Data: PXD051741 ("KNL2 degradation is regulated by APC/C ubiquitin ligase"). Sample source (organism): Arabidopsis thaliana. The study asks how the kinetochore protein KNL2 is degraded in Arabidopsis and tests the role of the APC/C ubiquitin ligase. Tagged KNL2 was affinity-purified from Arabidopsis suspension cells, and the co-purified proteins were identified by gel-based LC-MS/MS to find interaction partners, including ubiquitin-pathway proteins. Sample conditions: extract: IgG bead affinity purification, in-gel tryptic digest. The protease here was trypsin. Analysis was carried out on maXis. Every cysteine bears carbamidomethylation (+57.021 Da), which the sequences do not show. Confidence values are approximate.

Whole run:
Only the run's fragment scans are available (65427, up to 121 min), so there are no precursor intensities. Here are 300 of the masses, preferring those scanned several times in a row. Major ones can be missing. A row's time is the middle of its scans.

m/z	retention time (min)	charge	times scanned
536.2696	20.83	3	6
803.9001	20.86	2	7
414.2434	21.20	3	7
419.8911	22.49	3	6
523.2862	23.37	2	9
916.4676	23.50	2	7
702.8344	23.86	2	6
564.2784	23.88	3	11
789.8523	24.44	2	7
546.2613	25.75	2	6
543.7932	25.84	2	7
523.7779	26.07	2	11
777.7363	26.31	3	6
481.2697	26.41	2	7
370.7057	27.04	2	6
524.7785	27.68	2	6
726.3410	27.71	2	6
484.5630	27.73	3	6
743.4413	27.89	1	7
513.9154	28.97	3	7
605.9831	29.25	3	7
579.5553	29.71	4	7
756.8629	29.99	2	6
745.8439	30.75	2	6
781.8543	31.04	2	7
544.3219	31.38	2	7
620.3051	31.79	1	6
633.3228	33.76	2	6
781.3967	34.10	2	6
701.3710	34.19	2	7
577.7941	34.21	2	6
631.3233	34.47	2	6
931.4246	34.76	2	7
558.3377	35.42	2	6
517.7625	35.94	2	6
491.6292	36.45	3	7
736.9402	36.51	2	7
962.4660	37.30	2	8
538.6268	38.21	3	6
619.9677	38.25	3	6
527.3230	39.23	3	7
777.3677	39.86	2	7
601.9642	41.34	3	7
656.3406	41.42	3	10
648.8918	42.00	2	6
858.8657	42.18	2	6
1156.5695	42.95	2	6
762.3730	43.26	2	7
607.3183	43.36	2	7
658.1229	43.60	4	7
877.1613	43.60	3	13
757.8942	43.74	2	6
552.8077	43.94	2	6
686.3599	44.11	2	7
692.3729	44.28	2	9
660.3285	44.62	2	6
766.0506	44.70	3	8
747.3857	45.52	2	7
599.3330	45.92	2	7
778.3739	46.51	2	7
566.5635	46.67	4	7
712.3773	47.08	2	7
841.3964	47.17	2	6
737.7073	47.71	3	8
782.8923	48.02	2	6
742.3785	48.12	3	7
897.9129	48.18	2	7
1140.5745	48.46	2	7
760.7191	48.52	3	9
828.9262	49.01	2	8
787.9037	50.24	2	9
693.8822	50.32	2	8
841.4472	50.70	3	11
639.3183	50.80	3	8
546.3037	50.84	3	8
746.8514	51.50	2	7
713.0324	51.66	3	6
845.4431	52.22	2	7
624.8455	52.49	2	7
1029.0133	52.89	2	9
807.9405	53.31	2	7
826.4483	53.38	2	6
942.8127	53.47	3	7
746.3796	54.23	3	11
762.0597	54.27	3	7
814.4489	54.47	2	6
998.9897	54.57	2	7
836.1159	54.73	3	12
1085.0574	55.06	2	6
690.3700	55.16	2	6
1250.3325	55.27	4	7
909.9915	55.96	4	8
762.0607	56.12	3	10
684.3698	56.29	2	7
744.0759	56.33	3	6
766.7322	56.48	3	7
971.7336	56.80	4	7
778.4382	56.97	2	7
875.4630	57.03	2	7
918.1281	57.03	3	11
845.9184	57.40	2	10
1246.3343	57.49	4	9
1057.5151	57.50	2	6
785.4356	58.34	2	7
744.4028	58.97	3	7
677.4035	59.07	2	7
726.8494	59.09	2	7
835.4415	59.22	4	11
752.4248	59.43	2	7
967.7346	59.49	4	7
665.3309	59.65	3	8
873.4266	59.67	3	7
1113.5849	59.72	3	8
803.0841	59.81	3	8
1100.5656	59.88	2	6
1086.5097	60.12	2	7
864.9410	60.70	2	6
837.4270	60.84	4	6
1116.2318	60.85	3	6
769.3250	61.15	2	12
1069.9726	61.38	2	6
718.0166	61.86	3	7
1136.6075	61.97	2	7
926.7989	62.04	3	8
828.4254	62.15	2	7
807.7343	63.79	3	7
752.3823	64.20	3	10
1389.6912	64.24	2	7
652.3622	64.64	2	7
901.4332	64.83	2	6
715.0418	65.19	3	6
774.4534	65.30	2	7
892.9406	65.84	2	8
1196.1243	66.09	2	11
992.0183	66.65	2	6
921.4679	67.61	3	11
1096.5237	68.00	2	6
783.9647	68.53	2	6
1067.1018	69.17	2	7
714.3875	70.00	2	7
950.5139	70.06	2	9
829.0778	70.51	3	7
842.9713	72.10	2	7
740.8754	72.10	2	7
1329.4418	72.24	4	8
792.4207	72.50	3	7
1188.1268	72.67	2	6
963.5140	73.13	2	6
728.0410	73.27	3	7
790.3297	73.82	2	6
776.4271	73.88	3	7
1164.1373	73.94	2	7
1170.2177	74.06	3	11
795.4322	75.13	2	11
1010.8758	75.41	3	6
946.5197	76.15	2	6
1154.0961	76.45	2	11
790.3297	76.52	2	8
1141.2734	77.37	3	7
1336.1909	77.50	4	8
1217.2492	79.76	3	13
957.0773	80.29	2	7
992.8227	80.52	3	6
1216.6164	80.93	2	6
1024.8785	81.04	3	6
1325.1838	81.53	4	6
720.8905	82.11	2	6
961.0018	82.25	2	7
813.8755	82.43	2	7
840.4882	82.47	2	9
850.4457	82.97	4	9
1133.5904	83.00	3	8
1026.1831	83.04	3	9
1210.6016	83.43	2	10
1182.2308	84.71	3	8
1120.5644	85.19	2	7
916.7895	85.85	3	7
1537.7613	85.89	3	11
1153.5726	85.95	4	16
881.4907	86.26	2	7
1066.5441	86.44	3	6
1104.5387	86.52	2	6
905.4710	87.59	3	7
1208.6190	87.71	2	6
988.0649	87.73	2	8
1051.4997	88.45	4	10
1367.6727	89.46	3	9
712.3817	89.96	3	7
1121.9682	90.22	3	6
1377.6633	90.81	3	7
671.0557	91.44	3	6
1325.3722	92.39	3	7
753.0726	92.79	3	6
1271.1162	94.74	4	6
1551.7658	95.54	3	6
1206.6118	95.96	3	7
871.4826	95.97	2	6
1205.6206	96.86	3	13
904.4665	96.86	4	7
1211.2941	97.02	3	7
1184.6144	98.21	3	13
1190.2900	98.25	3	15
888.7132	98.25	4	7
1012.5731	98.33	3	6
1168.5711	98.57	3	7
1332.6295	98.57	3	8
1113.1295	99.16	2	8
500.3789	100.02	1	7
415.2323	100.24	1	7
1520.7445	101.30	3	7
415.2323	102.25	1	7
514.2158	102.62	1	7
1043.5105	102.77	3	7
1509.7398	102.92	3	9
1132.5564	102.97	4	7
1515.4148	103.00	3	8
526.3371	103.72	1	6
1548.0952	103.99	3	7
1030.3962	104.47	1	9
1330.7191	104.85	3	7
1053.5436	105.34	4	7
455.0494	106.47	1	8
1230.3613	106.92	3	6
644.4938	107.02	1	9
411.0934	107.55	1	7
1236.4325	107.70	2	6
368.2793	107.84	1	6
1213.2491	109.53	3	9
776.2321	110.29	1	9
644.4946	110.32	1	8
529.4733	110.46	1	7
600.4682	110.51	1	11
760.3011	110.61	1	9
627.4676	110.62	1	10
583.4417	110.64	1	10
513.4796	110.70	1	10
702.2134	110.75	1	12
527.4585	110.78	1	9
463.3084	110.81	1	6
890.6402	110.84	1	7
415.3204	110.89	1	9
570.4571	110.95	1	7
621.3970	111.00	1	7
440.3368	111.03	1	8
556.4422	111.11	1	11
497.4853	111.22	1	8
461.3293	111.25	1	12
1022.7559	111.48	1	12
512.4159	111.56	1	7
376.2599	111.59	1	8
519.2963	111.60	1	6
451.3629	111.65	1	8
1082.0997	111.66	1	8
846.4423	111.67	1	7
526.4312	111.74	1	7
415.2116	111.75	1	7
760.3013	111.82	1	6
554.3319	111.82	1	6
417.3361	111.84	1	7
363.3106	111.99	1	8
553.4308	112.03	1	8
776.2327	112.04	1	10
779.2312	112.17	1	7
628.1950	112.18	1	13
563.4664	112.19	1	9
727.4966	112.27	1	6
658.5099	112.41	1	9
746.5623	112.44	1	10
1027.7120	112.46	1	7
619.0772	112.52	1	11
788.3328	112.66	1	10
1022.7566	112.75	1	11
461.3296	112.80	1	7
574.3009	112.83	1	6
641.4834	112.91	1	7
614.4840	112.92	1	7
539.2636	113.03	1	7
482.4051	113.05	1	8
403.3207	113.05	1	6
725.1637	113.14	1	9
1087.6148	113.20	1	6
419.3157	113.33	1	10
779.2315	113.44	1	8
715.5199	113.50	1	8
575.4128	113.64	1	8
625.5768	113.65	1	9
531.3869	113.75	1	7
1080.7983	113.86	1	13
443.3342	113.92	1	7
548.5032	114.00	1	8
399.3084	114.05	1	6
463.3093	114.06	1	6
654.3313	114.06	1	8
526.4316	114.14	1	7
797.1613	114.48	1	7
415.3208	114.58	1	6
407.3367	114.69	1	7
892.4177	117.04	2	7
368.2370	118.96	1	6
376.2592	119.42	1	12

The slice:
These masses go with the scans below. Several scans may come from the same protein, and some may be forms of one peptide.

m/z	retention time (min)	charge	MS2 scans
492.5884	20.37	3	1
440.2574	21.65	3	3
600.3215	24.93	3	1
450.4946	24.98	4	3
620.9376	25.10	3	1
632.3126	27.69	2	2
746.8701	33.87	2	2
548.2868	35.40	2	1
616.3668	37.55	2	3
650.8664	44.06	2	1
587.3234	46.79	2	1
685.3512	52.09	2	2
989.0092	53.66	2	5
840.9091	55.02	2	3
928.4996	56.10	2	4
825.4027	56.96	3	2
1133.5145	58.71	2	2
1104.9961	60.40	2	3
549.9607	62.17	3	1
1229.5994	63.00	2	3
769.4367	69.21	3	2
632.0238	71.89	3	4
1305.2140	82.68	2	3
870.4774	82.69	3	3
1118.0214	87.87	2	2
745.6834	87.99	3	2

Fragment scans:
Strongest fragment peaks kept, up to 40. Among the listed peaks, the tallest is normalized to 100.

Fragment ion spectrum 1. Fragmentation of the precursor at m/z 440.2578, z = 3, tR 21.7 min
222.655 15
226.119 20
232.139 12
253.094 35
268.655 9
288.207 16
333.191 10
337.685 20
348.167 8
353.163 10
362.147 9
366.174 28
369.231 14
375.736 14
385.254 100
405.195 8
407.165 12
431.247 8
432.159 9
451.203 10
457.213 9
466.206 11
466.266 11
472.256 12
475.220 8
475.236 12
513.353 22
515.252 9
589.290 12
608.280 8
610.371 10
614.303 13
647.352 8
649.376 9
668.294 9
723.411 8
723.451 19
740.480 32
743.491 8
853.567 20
Best hit: NVDHILNKPIR 99%
Matched peaks: y3 (385.254), internal DH (253.094), y6 (740.480), y4 (513.353), y7 (853.567), b6-H2O(2+) (337.685), y6-NH3 (723.451), y2 (288.207), b4 (466.206), y5-NH3 (610.371)

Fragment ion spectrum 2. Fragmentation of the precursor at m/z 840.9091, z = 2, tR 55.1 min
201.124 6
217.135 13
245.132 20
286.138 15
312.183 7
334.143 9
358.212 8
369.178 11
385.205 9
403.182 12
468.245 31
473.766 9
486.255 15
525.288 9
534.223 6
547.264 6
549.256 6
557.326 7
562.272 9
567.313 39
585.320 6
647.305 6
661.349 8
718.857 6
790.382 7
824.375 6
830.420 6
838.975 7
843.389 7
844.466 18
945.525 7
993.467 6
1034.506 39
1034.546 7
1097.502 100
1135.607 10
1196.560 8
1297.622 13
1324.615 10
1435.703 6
Best hit: LMISSDPFEVQVCR 90%
Matched peaks: y8 (1034.506), b2 (245.132), a2 (217.135), internal ISSD (403.182), y4 (562.272), y5 (661.349), b3 (358.212), y6 (790.382), b6 (647.305), y12(2+) (718.857)

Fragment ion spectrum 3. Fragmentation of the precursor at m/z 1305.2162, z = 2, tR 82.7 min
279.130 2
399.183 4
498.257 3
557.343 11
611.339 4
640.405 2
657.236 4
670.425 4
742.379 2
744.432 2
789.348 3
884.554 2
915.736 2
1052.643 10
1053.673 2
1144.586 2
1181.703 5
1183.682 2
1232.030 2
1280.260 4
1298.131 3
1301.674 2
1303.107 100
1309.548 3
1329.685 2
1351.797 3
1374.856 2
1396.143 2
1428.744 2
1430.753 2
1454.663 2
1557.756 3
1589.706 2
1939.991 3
Best hit: GFDVVIIDEAAQAVEPATLIPLATR 90%
Matched peaks: y5 (557.343), y10 (1052.643), y11 (1181.703), y6 (670.425), b19 (1939.991), y13 (1351.797), b15 (1557.756), y8 (884.554), b13 (1329.685), b14 (1428.744), b7 (744.432), a13 (1301.674)

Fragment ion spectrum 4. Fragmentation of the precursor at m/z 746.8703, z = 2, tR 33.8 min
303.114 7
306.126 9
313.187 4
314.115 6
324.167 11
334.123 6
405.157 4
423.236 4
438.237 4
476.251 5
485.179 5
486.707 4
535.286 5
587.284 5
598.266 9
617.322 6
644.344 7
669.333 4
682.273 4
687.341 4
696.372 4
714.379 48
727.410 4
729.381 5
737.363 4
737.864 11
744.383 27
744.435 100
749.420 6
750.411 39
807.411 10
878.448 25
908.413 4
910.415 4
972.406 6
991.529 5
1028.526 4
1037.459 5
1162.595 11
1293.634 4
Best hit: QAMGNIAYNQLNR 99%
Matched peaks: y7 (878.448), y10 (1162.595), prec-H2O(2+) (737.864), y6 (807.411), b6-NH3 (598.266), internal MGN (303.114), y5 (644.344), b3-NH3 (314.115), y8 (991.529), b5-NH3 (485.179), y11 (1293.634)

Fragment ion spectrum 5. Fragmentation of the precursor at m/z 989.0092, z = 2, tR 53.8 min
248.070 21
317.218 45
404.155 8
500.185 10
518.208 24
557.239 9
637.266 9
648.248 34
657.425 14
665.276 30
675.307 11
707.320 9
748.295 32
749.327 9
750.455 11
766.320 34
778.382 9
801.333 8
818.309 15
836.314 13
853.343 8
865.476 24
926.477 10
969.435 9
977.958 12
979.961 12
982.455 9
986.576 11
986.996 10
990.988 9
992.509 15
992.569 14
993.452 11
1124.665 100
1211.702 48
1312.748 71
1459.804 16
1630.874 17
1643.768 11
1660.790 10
Best hit: QGSMNLSTYYTTLKTLR 40%
Matched peaks: b5 (518.208), y12 (1459.804), b5-H2O (500.185), b4 (404.155)

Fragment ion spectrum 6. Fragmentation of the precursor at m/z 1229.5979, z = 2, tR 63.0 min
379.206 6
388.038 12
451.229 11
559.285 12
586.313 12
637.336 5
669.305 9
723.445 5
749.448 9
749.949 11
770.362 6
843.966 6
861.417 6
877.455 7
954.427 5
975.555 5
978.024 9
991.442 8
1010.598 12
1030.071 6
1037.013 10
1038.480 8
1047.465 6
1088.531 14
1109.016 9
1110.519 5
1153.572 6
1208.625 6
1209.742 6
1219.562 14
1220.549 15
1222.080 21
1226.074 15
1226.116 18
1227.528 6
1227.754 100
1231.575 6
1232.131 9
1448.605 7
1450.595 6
Best hit: QLPATVISTVAQDSGYGTSMFER 90%
Matched peaks: b10 (1010.598), y3 (451.229), y5 (669.305), y21(2+) (1109.016), y13 (1448.605), y6 (770.362), y9 (1047.465), b7 (723.445)

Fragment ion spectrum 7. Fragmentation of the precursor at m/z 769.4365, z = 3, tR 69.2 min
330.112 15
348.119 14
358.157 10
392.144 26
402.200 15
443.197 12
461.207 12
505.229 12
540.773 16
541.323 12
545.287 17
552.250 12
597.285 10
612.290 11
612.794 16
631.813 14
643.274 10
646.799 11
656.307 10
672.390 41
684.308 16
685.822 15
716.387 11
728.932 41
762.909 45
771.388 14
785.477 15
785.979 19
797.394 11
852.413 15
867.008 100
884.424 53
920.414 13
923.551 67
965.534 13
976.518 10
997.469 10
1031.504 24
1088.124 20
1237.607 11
Best hit: MDTLLYLLVYPQRPLLTTR 99%
Matched peaks: y14(2+) (867.008), y15(2+) (923.551), y12(2+) (728.932), y11(2+) (672.390), y18(2+) (1088.124), y13(2+) isotope (785.979), y13(2+) (785.477), b3-H2O (330.112), b3 (348.119), b16(2+) (965.534), b4 (461.207), y9(2+) (541.323), b4-H2O (443.197)
Looks chimeric with: FEDLFSLSSMGFR, charge 2, m/z 768.36; its peaks: b3 (392.144), b4 (505.229), y6 (684.308), y7 (797.394), b7 (852.413), y8 (884.424)

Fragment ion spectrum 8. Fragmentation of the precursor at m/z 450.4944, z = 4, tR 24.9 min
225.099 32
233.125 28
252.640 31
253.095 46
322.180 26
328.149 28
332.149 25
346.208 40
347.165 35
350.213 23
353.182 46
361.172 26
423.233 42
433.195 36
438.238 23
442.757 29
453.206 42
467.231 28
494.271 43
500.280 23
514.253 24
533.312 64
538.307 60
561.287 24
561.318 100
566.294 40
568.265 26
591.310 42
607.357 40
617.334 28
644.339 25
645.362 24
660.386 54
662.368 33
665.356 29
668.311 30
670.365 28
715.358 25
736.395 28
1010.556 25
Best hit: AHHSVASVSLDHLVAQK 90%
Matched peaks: y12(3+) (423.233), y3 (346.208), b4 (433.195), b3-H2O (328.149), y9 (1010.556), b5-H2O (514.253)

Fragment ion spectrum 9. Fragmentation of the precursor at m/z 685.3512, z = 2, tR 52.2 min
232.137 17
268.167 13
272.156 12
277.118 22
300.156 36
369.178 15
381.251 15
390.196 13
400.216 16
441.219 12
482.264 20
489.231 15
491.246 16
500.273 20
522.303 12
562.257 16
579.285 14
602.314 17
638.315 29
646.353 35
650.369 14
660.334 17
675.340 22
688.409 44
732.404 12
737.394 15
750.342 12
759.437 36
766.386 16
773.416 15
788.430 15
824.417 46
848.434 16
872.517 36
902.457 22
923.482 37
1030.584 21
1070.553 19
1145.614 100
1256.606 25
Best hit: IGEFVSVFTNEK 99%
Matched peaks: y7 (824.417), y8 (923.482), b3 (300.156), y5 (638.315), y11 (1256.606), y9 (1070.553), y4 (491.246), y3 (390.196)

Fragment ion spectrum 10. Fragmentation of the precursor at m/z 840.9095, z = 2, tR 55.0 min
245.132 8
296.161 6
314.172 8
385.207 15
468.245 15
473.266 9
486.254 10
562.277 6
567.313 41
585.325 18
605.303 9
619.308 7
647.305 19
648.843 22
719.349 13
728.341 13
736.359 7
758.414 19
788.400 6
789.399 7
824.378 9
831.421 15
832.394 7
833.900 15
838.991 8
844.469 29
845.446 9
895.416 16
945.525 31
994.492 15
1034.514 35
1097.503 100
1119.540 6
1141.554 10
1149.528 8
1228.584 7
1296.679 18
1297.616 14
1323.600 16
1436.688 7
Same precursor as scan 2 and at about the same time. Shared peaks include scan 2's b2, b6, y4 and y8.
Best hit: LMISSDPFEVQVCR 90%
Matched peaks: y8 (1034.514), b6 (647.305), y11 (1323.600), y9 (1149.528), b2 (245.132), y12 (1436.688), a6 (619.308), prec-NH3(2+) (832.394), y4 (562.277), b10 (1119.540)

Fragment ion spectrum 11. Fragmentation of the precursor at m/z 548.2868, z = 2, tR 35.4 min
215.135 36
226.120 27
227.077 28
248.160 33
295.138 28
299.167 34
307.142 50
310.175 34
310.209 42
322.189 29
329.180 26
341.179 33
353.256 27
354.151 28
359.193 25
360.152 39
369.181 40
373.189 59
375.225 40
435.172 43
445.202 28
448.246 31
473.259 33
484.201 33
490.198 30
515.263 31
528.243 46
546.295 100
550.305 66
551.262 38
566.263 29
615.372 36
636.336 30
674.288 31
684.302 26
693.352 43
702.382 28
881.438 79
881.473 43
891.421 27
Best hit: TLSTGNFDIK 90%
Matched peaks: y8 (881.438), y6 (693.352), y3 (375.225), y5 (636.336)

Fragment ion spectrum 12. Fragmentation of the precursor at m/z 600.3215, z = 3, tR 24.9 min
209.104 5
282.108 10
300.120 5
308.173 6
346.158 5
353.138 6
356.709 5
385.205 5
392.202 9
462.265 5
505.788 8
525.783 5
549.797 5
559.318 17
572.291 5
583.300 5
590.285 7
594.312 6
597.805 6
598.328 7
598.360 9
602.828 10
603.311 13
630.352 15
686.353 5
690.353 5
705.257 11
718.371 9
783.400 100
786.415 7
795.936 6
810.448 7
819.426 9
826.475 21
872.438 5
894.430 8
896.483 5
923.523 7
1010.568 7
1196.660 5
Best hit: AHHSVASVSLDHLVAQK 90%
Matched peaks: b6 (603.311), b14-H2O(2+) (718.371), y9(2+) (505.788), y8 (923.523), y7 (810.448), y9 (1010.568), y15(2+) (795.936), prec-H2O(3+) (594.312), b2 (209.104), y8(2+) (462.265), b3 (346.158), y11 (1196.660)

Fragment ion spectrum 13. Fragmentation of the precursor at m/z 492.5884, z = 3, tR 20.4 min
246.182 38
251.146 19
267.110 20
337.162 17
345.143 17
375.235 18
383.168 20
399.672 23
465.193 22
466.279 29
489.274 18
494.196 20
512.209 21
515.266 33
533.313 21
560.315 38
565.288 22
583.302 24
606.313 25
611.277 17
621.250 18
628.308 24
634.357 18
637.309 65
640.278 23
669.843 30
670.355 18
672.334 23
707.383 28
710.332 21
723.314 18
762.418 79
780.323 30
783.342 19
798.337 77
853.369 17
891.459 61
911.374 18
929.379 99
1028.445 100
Best hit: HSRPQYFANSLR 90%
Matched peaks: y5 (560.315), y11(2+) (669.843), y6 (707.383), b5 (606.313), y3 (375.235), y4 (489.274)

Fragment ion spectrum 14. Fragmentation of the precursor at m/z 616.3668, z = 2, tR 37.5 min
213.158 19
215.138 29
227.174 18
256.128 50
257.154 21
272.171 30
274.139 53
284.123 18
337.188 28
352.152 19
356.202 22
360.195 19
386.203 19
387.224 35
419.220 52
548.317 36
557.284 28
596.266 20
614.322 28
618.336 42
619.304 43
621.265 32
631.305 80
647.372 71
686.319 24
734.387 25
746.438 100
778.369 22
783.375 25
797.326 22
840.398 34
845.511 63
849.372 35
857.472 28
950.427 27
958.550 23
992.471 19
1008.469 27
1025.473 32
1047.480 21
Best hit: SSVLVVGSAATLK 90%
Matched peaks: y8 (746.438), y7 (647.372), y9 (845.511), b3 (274.139), b3-H2O (256.128), b4 (387.224)

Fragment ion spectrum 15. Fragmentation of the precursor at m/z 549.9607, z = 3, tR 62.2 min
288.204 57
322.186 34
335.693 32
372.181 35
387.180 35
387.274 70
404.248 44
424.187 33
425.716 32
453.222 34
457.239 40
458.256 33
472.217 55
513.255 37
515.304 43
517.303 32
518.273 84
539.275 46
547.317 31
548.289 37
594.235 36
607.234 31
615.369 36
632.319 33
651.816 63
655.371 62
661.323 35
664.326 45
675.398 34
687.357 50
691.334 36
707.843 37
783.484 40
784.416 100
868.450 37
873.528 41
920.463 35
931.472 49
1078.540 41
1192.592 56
Best hit: TILQNFFEHMVIR 99%
Matched peaks: y6 (784.416), y3 (387.274), y10-H2O(2+) (651.816), y5 (655.371), y2 (288.204), y9 (1192.592), y7 (931.472), y8 (1078.540), y7-H2O(2+) (457.239), internal FFE (424.187)

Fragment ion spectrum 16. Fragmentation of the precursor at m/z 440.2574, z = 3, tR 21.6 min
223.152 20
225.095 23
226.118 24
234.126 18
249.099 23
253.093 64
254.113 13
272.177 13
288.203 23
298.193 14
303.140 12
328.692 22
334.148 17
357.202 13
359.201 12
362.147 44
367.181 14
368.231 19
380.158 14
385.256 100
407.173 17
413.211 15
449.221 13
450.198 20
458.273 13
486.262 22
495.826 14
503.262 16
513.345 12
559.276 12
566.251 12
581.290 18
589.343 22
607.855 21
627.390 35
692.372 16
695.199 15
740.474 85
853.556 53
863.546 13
Same precursor as scan 1 and at about the same time. Recurring here: scan 1's y2, y3, y4, y6 and y7.
Best hit: NVDHILNKPIR 99%
Matched peaks: y3 (385.256), y6 (740.474), y7 (853.556), y5 (627.390), b4-NH3(2+) (225.095), y2 (288.203), y3-NH3 (368.231), b6 (692.372), y4 (513.345)

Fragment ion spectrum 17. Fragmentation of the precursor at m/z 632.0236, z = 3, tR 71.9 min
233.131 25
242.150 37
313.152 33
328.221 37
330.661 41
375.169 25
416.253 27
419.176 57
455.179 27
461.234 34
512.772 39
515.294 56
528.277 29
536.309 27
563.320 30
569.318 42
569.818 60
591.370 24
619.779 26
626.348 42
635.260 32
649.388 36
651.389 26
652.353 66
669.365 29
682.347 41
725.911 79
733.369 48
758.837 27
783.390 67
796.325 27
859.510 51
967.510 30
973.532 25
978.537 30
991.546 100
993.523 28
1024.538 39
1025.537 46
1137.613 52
Best hit: TQTILSILGAIMHATPAR 90%
Matched peaks: b14(2+) (725.911), y7 (783.390), y6 (652.353), y5 (515.294), y11 (1137.613), y10 isotope (1025.537), prec-NH3(3+) (626.348), y11(2+) (569.318), y10(2+) (512.772), y10 (1024.538), internal TIL (328.221), internal LGA (242.150), b3-H2O (313.152), y9 (967.510), y13(2+) (669.365)

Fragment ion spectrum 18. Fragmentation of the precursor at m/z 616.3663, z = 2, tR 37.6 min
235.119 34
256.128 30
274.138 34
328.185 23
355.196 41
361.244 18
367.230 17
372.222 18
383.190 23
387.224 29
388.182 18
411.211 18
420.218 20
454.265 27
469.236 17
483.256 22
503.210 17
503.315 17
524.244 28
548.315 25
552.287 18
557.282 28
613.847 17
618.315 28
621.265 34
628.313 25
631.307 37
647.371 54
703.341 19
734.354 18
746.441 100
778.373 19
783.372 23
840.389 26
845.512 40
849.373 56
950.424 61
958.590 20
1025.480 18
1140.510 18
The same precursor as scan 14 and at about the same time. Shared peaks include scan 14's b3, b4, y7, y8 and y9.
Best hit: SSVLVVGSAATLK 99%
Matched peaks: y8 (746.441), y7 (647.371), y9 (845.512), b3 (274.138), b3-H2O (256.128), b4 (387.224), y10 (958.590), y3 (361.244), y5 (503.315)

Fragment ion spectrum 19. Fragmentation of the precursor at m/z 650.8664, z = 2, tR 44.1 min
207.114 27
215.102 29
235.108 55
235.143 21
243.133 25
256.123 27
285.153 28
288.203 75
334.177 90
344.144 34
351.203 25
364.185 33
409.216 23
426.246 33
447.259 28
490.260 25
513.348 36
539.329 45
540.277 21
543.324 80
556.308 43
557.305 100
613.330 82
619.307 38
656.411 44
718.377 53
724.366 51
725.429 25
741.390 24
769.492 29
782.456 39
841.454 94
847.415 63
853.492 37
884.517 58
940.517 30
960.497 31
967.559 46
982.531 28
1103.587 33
Best hit: SFVLIQGPPGTGK 99%
Matched peaks: b3 (334.177), y7 (613.330), b2 (235.108), y8-NH3 (724.366), y10 (967.559), y6 (556.308), b4 (447.259), a2 (207.114), y8 (741.390)
Looks chimeric with: IASM(+15.99)DIIPASLR, charge 2, m/z 651.86; its peaks: y2 (288.203), y5 (543.324), y6 (656.411), y7 (769.492), y8 (884.517)

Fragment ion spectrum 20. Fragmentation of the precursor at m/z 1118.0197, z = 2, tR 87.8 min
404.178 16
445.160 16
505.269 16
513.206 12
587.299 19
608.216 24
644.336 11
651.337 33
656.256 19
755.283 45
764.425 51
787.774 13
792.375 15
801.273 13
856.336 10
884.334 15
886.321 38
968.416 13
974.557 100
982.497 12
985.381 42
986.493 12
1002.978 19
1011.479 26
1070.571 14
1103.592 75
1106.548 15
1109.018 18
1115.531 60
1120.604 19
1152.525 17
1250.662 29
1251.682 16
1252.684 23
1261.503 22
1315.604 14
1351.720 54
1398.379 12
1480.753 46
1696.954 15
Best hit: DVDDYFETFEPLLFEEVK 99%
Matched peaks: y8 (974.557), y9 (1103.592), y11 (1351.720), y6 (764.425), y12 (1480.753), b6 (755.283), b8 (985.381), y5 (651.337), y10 (1250.662), b5 (608.216), b10 (1261.503), prec-H2O(2+) (1109.018), b4 (445.160), b7 (884.334), a7 (856.336)

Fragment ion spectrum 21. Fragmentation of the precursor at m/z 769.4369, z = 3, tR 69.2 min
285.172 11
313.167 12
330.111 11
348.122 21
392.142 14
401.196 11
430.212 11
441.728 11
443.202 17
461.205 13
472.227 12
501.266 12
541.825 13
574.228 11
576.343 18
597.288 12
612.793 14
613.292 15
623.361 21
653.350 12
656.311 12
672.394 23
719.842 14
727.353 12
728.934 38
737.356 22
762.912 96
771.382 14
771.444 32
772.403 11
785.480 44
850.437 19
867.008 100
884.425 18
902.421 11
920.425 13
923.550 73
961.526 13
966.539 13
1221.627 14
The same precursor as scan 7 and at about the same time. Shared peaks include that scan's b3, b4, y11(2+), y12(2+), y13(2+), y14(2+) and y15(2+).
Best hit: MDTLLYLLVYPQRPLLTTR 90%
Matched peaks: y14(2+) (867.008), y15(2+) (923.550), y13(2+) (785.480), y12(2+) (728.934), y11(2+) (672.394), b6 (737.356), b3 (348.122), b7 (850.437), b4 (461.205), b3-H2O (330.111)

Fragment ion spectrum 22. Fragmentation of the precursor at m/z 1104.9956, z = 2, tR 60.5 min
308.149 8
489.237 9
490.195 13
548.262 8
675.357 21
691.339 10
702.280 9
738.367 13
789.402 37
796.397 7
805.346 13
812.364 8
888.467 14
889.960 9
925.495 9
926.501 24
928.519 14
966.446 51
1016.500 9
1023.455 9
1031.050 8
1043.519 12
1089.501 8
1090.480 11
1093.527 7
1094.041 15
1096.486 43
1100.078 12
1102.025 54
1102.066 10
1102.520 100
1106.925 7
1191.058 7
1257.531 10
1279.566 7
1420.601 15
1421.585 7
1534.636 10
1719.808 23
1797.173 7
Best hit: YDPNPFAEEEEVNPFANAR 90%
Matched peaks: prec-NH3(2+) (1096.486), y7 (789.402), y15 (1719.808), y6 (675.357), b12 (1420.601), y8 (888.467), b4 (490.195), b7 (805.346), b13 (1534.636), y18(2+) (1023.455)

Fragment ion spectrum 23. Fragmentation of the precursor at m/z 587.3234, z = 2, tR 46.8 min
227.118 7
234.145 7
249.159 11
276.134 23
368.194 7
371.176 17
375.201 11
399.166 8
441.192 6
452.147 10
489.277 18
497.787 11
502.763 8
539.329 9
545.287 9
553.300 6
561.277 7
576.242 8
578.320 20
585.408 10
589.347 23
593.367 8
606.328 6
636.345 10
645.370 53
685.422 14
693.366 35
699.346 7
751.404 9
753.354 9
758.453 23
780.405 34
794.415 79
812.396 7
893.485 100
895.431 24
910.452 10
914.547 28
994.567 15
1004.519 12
Best hit: QMGVLPYIPR 90%
Matched peaks: y5 (645.370), y8 (914.547), y6 (758.453), prec-H2O(2+) (578.320), b4-NH3 (399.166)

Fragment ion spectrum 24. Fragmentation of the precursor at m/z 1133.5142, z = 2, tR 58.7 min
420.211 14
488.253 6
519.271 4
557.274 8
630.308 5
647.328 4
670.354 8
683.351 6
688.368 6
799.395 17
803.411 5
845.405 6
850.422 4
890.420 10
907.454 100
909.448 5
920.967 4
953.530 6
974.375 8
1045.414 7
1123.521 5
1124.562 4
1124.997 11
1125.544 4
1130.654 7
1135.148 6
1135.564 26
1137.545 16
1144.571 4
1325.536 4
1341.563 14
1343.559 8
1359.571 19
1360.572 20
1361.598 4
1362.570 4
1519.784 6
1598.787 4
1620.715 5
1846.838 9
Best hit: unidentified

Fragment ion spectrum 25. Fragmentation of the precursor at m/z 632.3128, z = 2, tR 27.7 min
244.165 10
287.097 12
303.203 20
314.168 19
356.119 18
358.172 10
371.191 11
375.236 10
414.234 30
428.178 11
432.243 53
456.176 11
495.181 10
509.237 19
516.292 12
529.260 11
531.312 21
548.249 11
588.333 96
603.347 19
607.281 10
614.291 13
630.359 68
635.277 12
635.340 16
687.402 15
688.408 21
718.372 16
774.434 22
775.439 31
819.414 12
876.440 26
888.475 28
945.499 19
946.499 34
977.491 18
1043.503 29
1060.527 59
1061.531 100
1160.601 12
Best hit: QGTTGTDIDSIR 99%
Matched peaks: y10-H2O (1060.527), y8 (876.440), y5 (603.347), y9 (977.491), y6 (718.372), y7 (819.414), b5-NH3 (428.178), y3 (375.236)

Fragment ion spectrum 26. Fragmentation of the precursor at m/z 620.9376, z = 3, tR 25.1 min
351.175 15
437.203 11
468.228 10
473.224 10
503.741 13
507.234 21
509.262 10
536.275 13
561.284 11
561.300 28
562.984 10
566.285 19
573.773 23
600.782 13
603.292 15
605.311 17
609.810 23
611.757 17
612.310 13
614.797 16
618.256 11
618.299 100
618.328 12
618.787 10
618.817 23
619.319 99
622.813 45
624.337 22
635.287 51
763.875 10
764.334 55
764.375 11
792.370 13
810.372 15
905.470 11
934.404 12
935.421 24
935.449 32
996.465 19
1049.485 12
Best hit: FYHQASEAYEQACTR 90%
Matched peaks: y6 (764.334), y5 (635.287), y4 (507.234), b8 (934.404), y5-NH3 (618.256)

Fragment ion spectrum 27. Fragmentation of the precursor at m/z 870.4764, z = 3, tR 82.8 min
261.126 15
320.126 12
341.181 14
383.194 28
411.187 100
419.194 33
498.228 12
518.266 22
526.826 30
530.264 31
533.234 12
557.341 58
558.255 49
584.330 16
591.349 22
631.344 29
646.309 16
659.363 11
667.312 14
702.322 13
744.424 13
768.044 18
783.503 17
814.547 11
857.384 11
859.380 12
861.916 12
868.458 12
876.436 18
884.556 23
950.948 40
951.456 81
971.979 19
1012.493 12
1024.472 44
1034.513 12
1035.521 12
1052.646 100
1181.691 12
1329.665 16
Same neutral mass as scan 3, at another charge and at about the same time. Recurring here: that scan's b7, b13, y5, y8, y10 and y11.
Best hit: GFDVVIIDEAAQAVEPATLIPLATR 90%
Matched peaks: y10 (1052.646), y5 (557.341), b4 (419.194), y10(2+) (526.826), b6 (631.344), y8 (884.556), y11(2+) (591.349), b5 (518.266), y7 (783.503), b13 (1329.665), b7 (744.424), y11 (1181.691), b3 (320.126)

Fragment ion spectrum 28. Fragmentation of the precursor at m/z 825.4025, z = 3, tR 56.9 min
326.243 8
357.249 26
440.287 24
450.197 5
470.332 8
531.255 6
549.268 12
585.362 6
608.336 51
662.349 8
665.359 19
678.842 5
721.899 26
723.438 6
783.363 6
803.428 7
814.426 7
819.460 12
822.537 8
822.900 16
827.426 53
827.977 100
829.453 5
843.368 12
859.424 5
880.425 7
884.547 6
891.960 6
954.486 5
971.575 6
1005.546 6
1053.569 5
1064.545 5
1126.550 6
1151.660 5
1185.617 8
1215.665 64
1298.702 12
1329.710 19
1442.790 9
Best hit: QLPATVISTVAQDSGYGTSM(+15.99)FER 60%
Matched peaks: y7 (843.368), b7 (723.438)

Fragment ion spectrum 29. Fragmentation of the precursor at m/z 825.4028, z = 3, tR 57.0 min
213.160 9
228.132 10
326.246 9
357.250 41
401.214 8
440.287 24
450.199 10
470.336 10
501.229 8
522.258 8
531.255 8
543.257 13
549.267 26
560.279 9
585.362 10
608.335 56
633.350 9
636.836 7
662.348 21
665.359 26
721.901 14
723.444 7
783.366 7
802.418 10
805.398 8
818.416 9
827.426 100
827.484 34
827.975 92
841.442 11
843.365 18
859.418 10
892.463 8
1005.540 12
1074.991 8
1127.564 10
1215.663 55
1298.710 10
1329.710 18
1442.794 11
Best hit: QLPATVISTVAQDSGYGTSM(+15.99)FER 60%
Matched peaks: y7 (843.365), b7 (723.444)

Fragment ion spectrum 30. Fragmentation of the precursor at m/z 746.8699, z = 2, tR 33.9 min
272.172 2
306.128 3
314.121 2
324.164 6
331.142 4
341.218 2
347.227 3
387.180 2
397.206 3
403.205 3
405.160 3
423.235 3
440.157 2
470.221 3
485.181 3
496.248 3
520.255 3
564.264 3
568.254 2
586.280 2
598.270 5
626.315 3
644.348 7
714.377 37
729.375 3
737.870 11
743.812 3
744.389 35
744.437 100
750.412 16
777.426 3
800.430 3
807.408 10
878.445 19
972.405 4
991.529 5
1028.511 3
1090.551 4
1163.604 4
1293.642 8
Same precursor as scan 4 and at about the same time. Recurring here: that scan's y5, y6, y7, y8 and y11.
Best hit: QAMGNIAYNQLNR 99%
Matched peaks: y7 (878.445), prec-H2O(2+) (737.870), y6 (807.408), y11 (1293.642), y5 (644.348), y8 (991.529), b3 (331.142), b5-NH3 (485.181)

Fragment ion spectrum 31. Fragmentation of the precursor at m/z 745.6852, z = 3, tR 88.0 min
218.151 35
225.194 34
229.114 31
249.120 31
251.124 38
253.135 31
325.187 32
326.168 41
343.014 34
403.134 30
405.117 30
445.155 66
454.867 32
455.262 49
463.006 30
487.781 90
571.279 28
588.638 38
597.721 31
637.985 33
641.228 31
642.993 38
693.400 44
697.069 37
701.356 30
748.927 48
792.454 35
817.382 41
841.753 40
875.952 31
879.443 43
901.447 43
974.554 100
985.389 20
Best hit: DVDDYFETFEPLLFEEVK 60%
Matched peaks: y8 (974.554), y8(2+) (487.781), b4 (445.155), y5(2+) (326.168)

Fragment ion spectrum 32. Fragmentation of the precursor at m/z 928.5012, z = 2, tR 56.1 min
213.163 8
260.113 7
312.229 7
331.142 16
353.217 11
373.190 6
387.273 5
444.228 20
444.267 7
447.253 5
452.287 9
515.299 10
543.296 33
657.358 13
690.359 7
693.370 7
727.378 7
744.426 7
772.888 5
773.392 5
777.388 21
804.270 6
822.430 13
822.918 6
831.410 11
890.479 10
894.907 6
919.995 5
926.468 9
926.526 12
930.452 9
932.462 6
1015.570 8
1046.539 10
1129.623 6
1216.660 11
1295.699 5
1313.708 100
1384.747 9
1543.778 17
Best hit: VLVCAPSNSALDEIVLR 99%
Matched peaks: y12 (1313.708), b5 (543.296), internal LVCA (444.228), internal VCA (331.142), y15(2+) (822.430), y12(2+) (657.358), y11 (1216.660), a5 (515.299), y13 (1384.747), b2 (213.163), y9 (1015.570), y6 (744.426), b7 (727.378), b3 (312.229), y10 (1129.623), internal LVC (373.190), y14(2+) isotope (773.392), y3 (387.273), prec-NH3(2+) (919.995), y12-H2O (1295.699), y14(2+) (772.888)

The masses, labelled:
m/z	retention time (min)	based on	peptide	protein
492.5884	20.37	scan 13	HSRPQYFANSLR	NRPC2
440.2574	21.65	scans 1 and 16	NVDHILNKPIR	NRPC2
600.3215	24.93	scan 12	AHHSVASVSLDHLVAQK	MAA3
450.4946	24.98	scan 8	AHHSVASVSLDHLVAQK	MAA3
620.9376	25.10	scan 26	FYHQASEAYEQACTR	SEC3A
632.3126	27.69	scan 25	QGTTGTDIDSIR	MAA3
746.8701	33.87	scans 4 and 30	QAMGNIAYNQLNR	NRPC2
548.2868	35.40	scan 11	TLSTGNFDIK	NRPC2
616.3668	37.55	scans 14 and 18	SSVLVVGSAATLK	MAA3
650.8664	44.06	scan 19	SFVLIQGPPGTGK	MAA3
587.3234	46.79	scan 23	QMGVLPYIPR	SEC3A (or a close relative)
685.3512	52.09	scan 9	IGEFVSVFTNEK	NRPC2
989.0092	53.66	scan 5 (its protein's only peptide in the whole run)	QGSMNLSTYYTTLKTLR (only a guess)	F19K19.5, if the peptide is right (rests on one peptide)
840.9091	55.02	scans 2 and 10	LMISSDPFEVQVCR	NRPC2
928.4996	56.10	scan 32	VLVCAPSNSALDEIVLR	MAA3
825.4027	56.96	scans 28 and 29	QLPATVISTVAQDSGYGTSM(+15.99)FER (uncertain)	MAA3, if the peptide is right
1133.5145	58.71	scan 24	unassigned	-
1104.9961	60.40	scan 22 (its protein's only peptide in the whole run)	YDPNPFAEEEEVNPFANAR	SCAMP3 (rests on one peptide)
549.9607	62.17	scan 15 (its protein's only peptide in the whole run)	TILQNFFEHMVIR	RNA helicase (A0A7G2EH24) (rests on one peptide)
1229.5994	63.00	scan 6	QLPATVISTVAQDSGYGTSMFER	MAA3
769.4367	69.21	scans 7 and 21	MDTLLYLLVYPQRPLLTTR	NRPC2
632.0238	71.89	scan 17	TQTILSILGAIMHATPAR	MAA3
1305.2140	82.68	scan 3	GFDVVIIDEAAQAVEPATLIPLATR	MAA3
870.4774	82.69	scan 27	GFDVVIIDEAAQAVEPATLIPLATR	MAA3
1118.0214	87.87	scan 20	DVDDYFETFEPLLFEEVK	MAA3
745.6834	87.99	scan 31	DVDDYFETFEPLLFEEVK (uncertain)	MAA3, if the peptide is right

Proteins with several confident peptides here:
- Scans 1, 2, 4, 7, 9, 10, 11, 13, 16, 21 and 30: 7 peptides of DNA-directed RNA polymerase III subunit 2 (NRPC2, F4KD38). These scans cover residues 394-404, 429-438, 560-571, 579-590, 714-745 and 1092-1105 of its 1161 residues.
- Scans 3, 6, 8, 12, 14, 17, 18, 19, 20, 25, 27 and 32: 9 peptides of Probable helicase MAGATAMA 3 (MAA3, B6SFA4). These scans cover residues 56-73, 274-304, 377-393, 418-434, 444-455, 483-507, 519-541 and 723-735 of its 818 residues. Scans 28, 29 and 31 may belong here too.
- Scans 23 and 26: 2 peptides of Exocyst complex component SEC3A (SEC3A, Q9SX85). These scans cover residues 671-680 and 754-768 of its 887 residues. 1 of the peptides could also come from a close relative.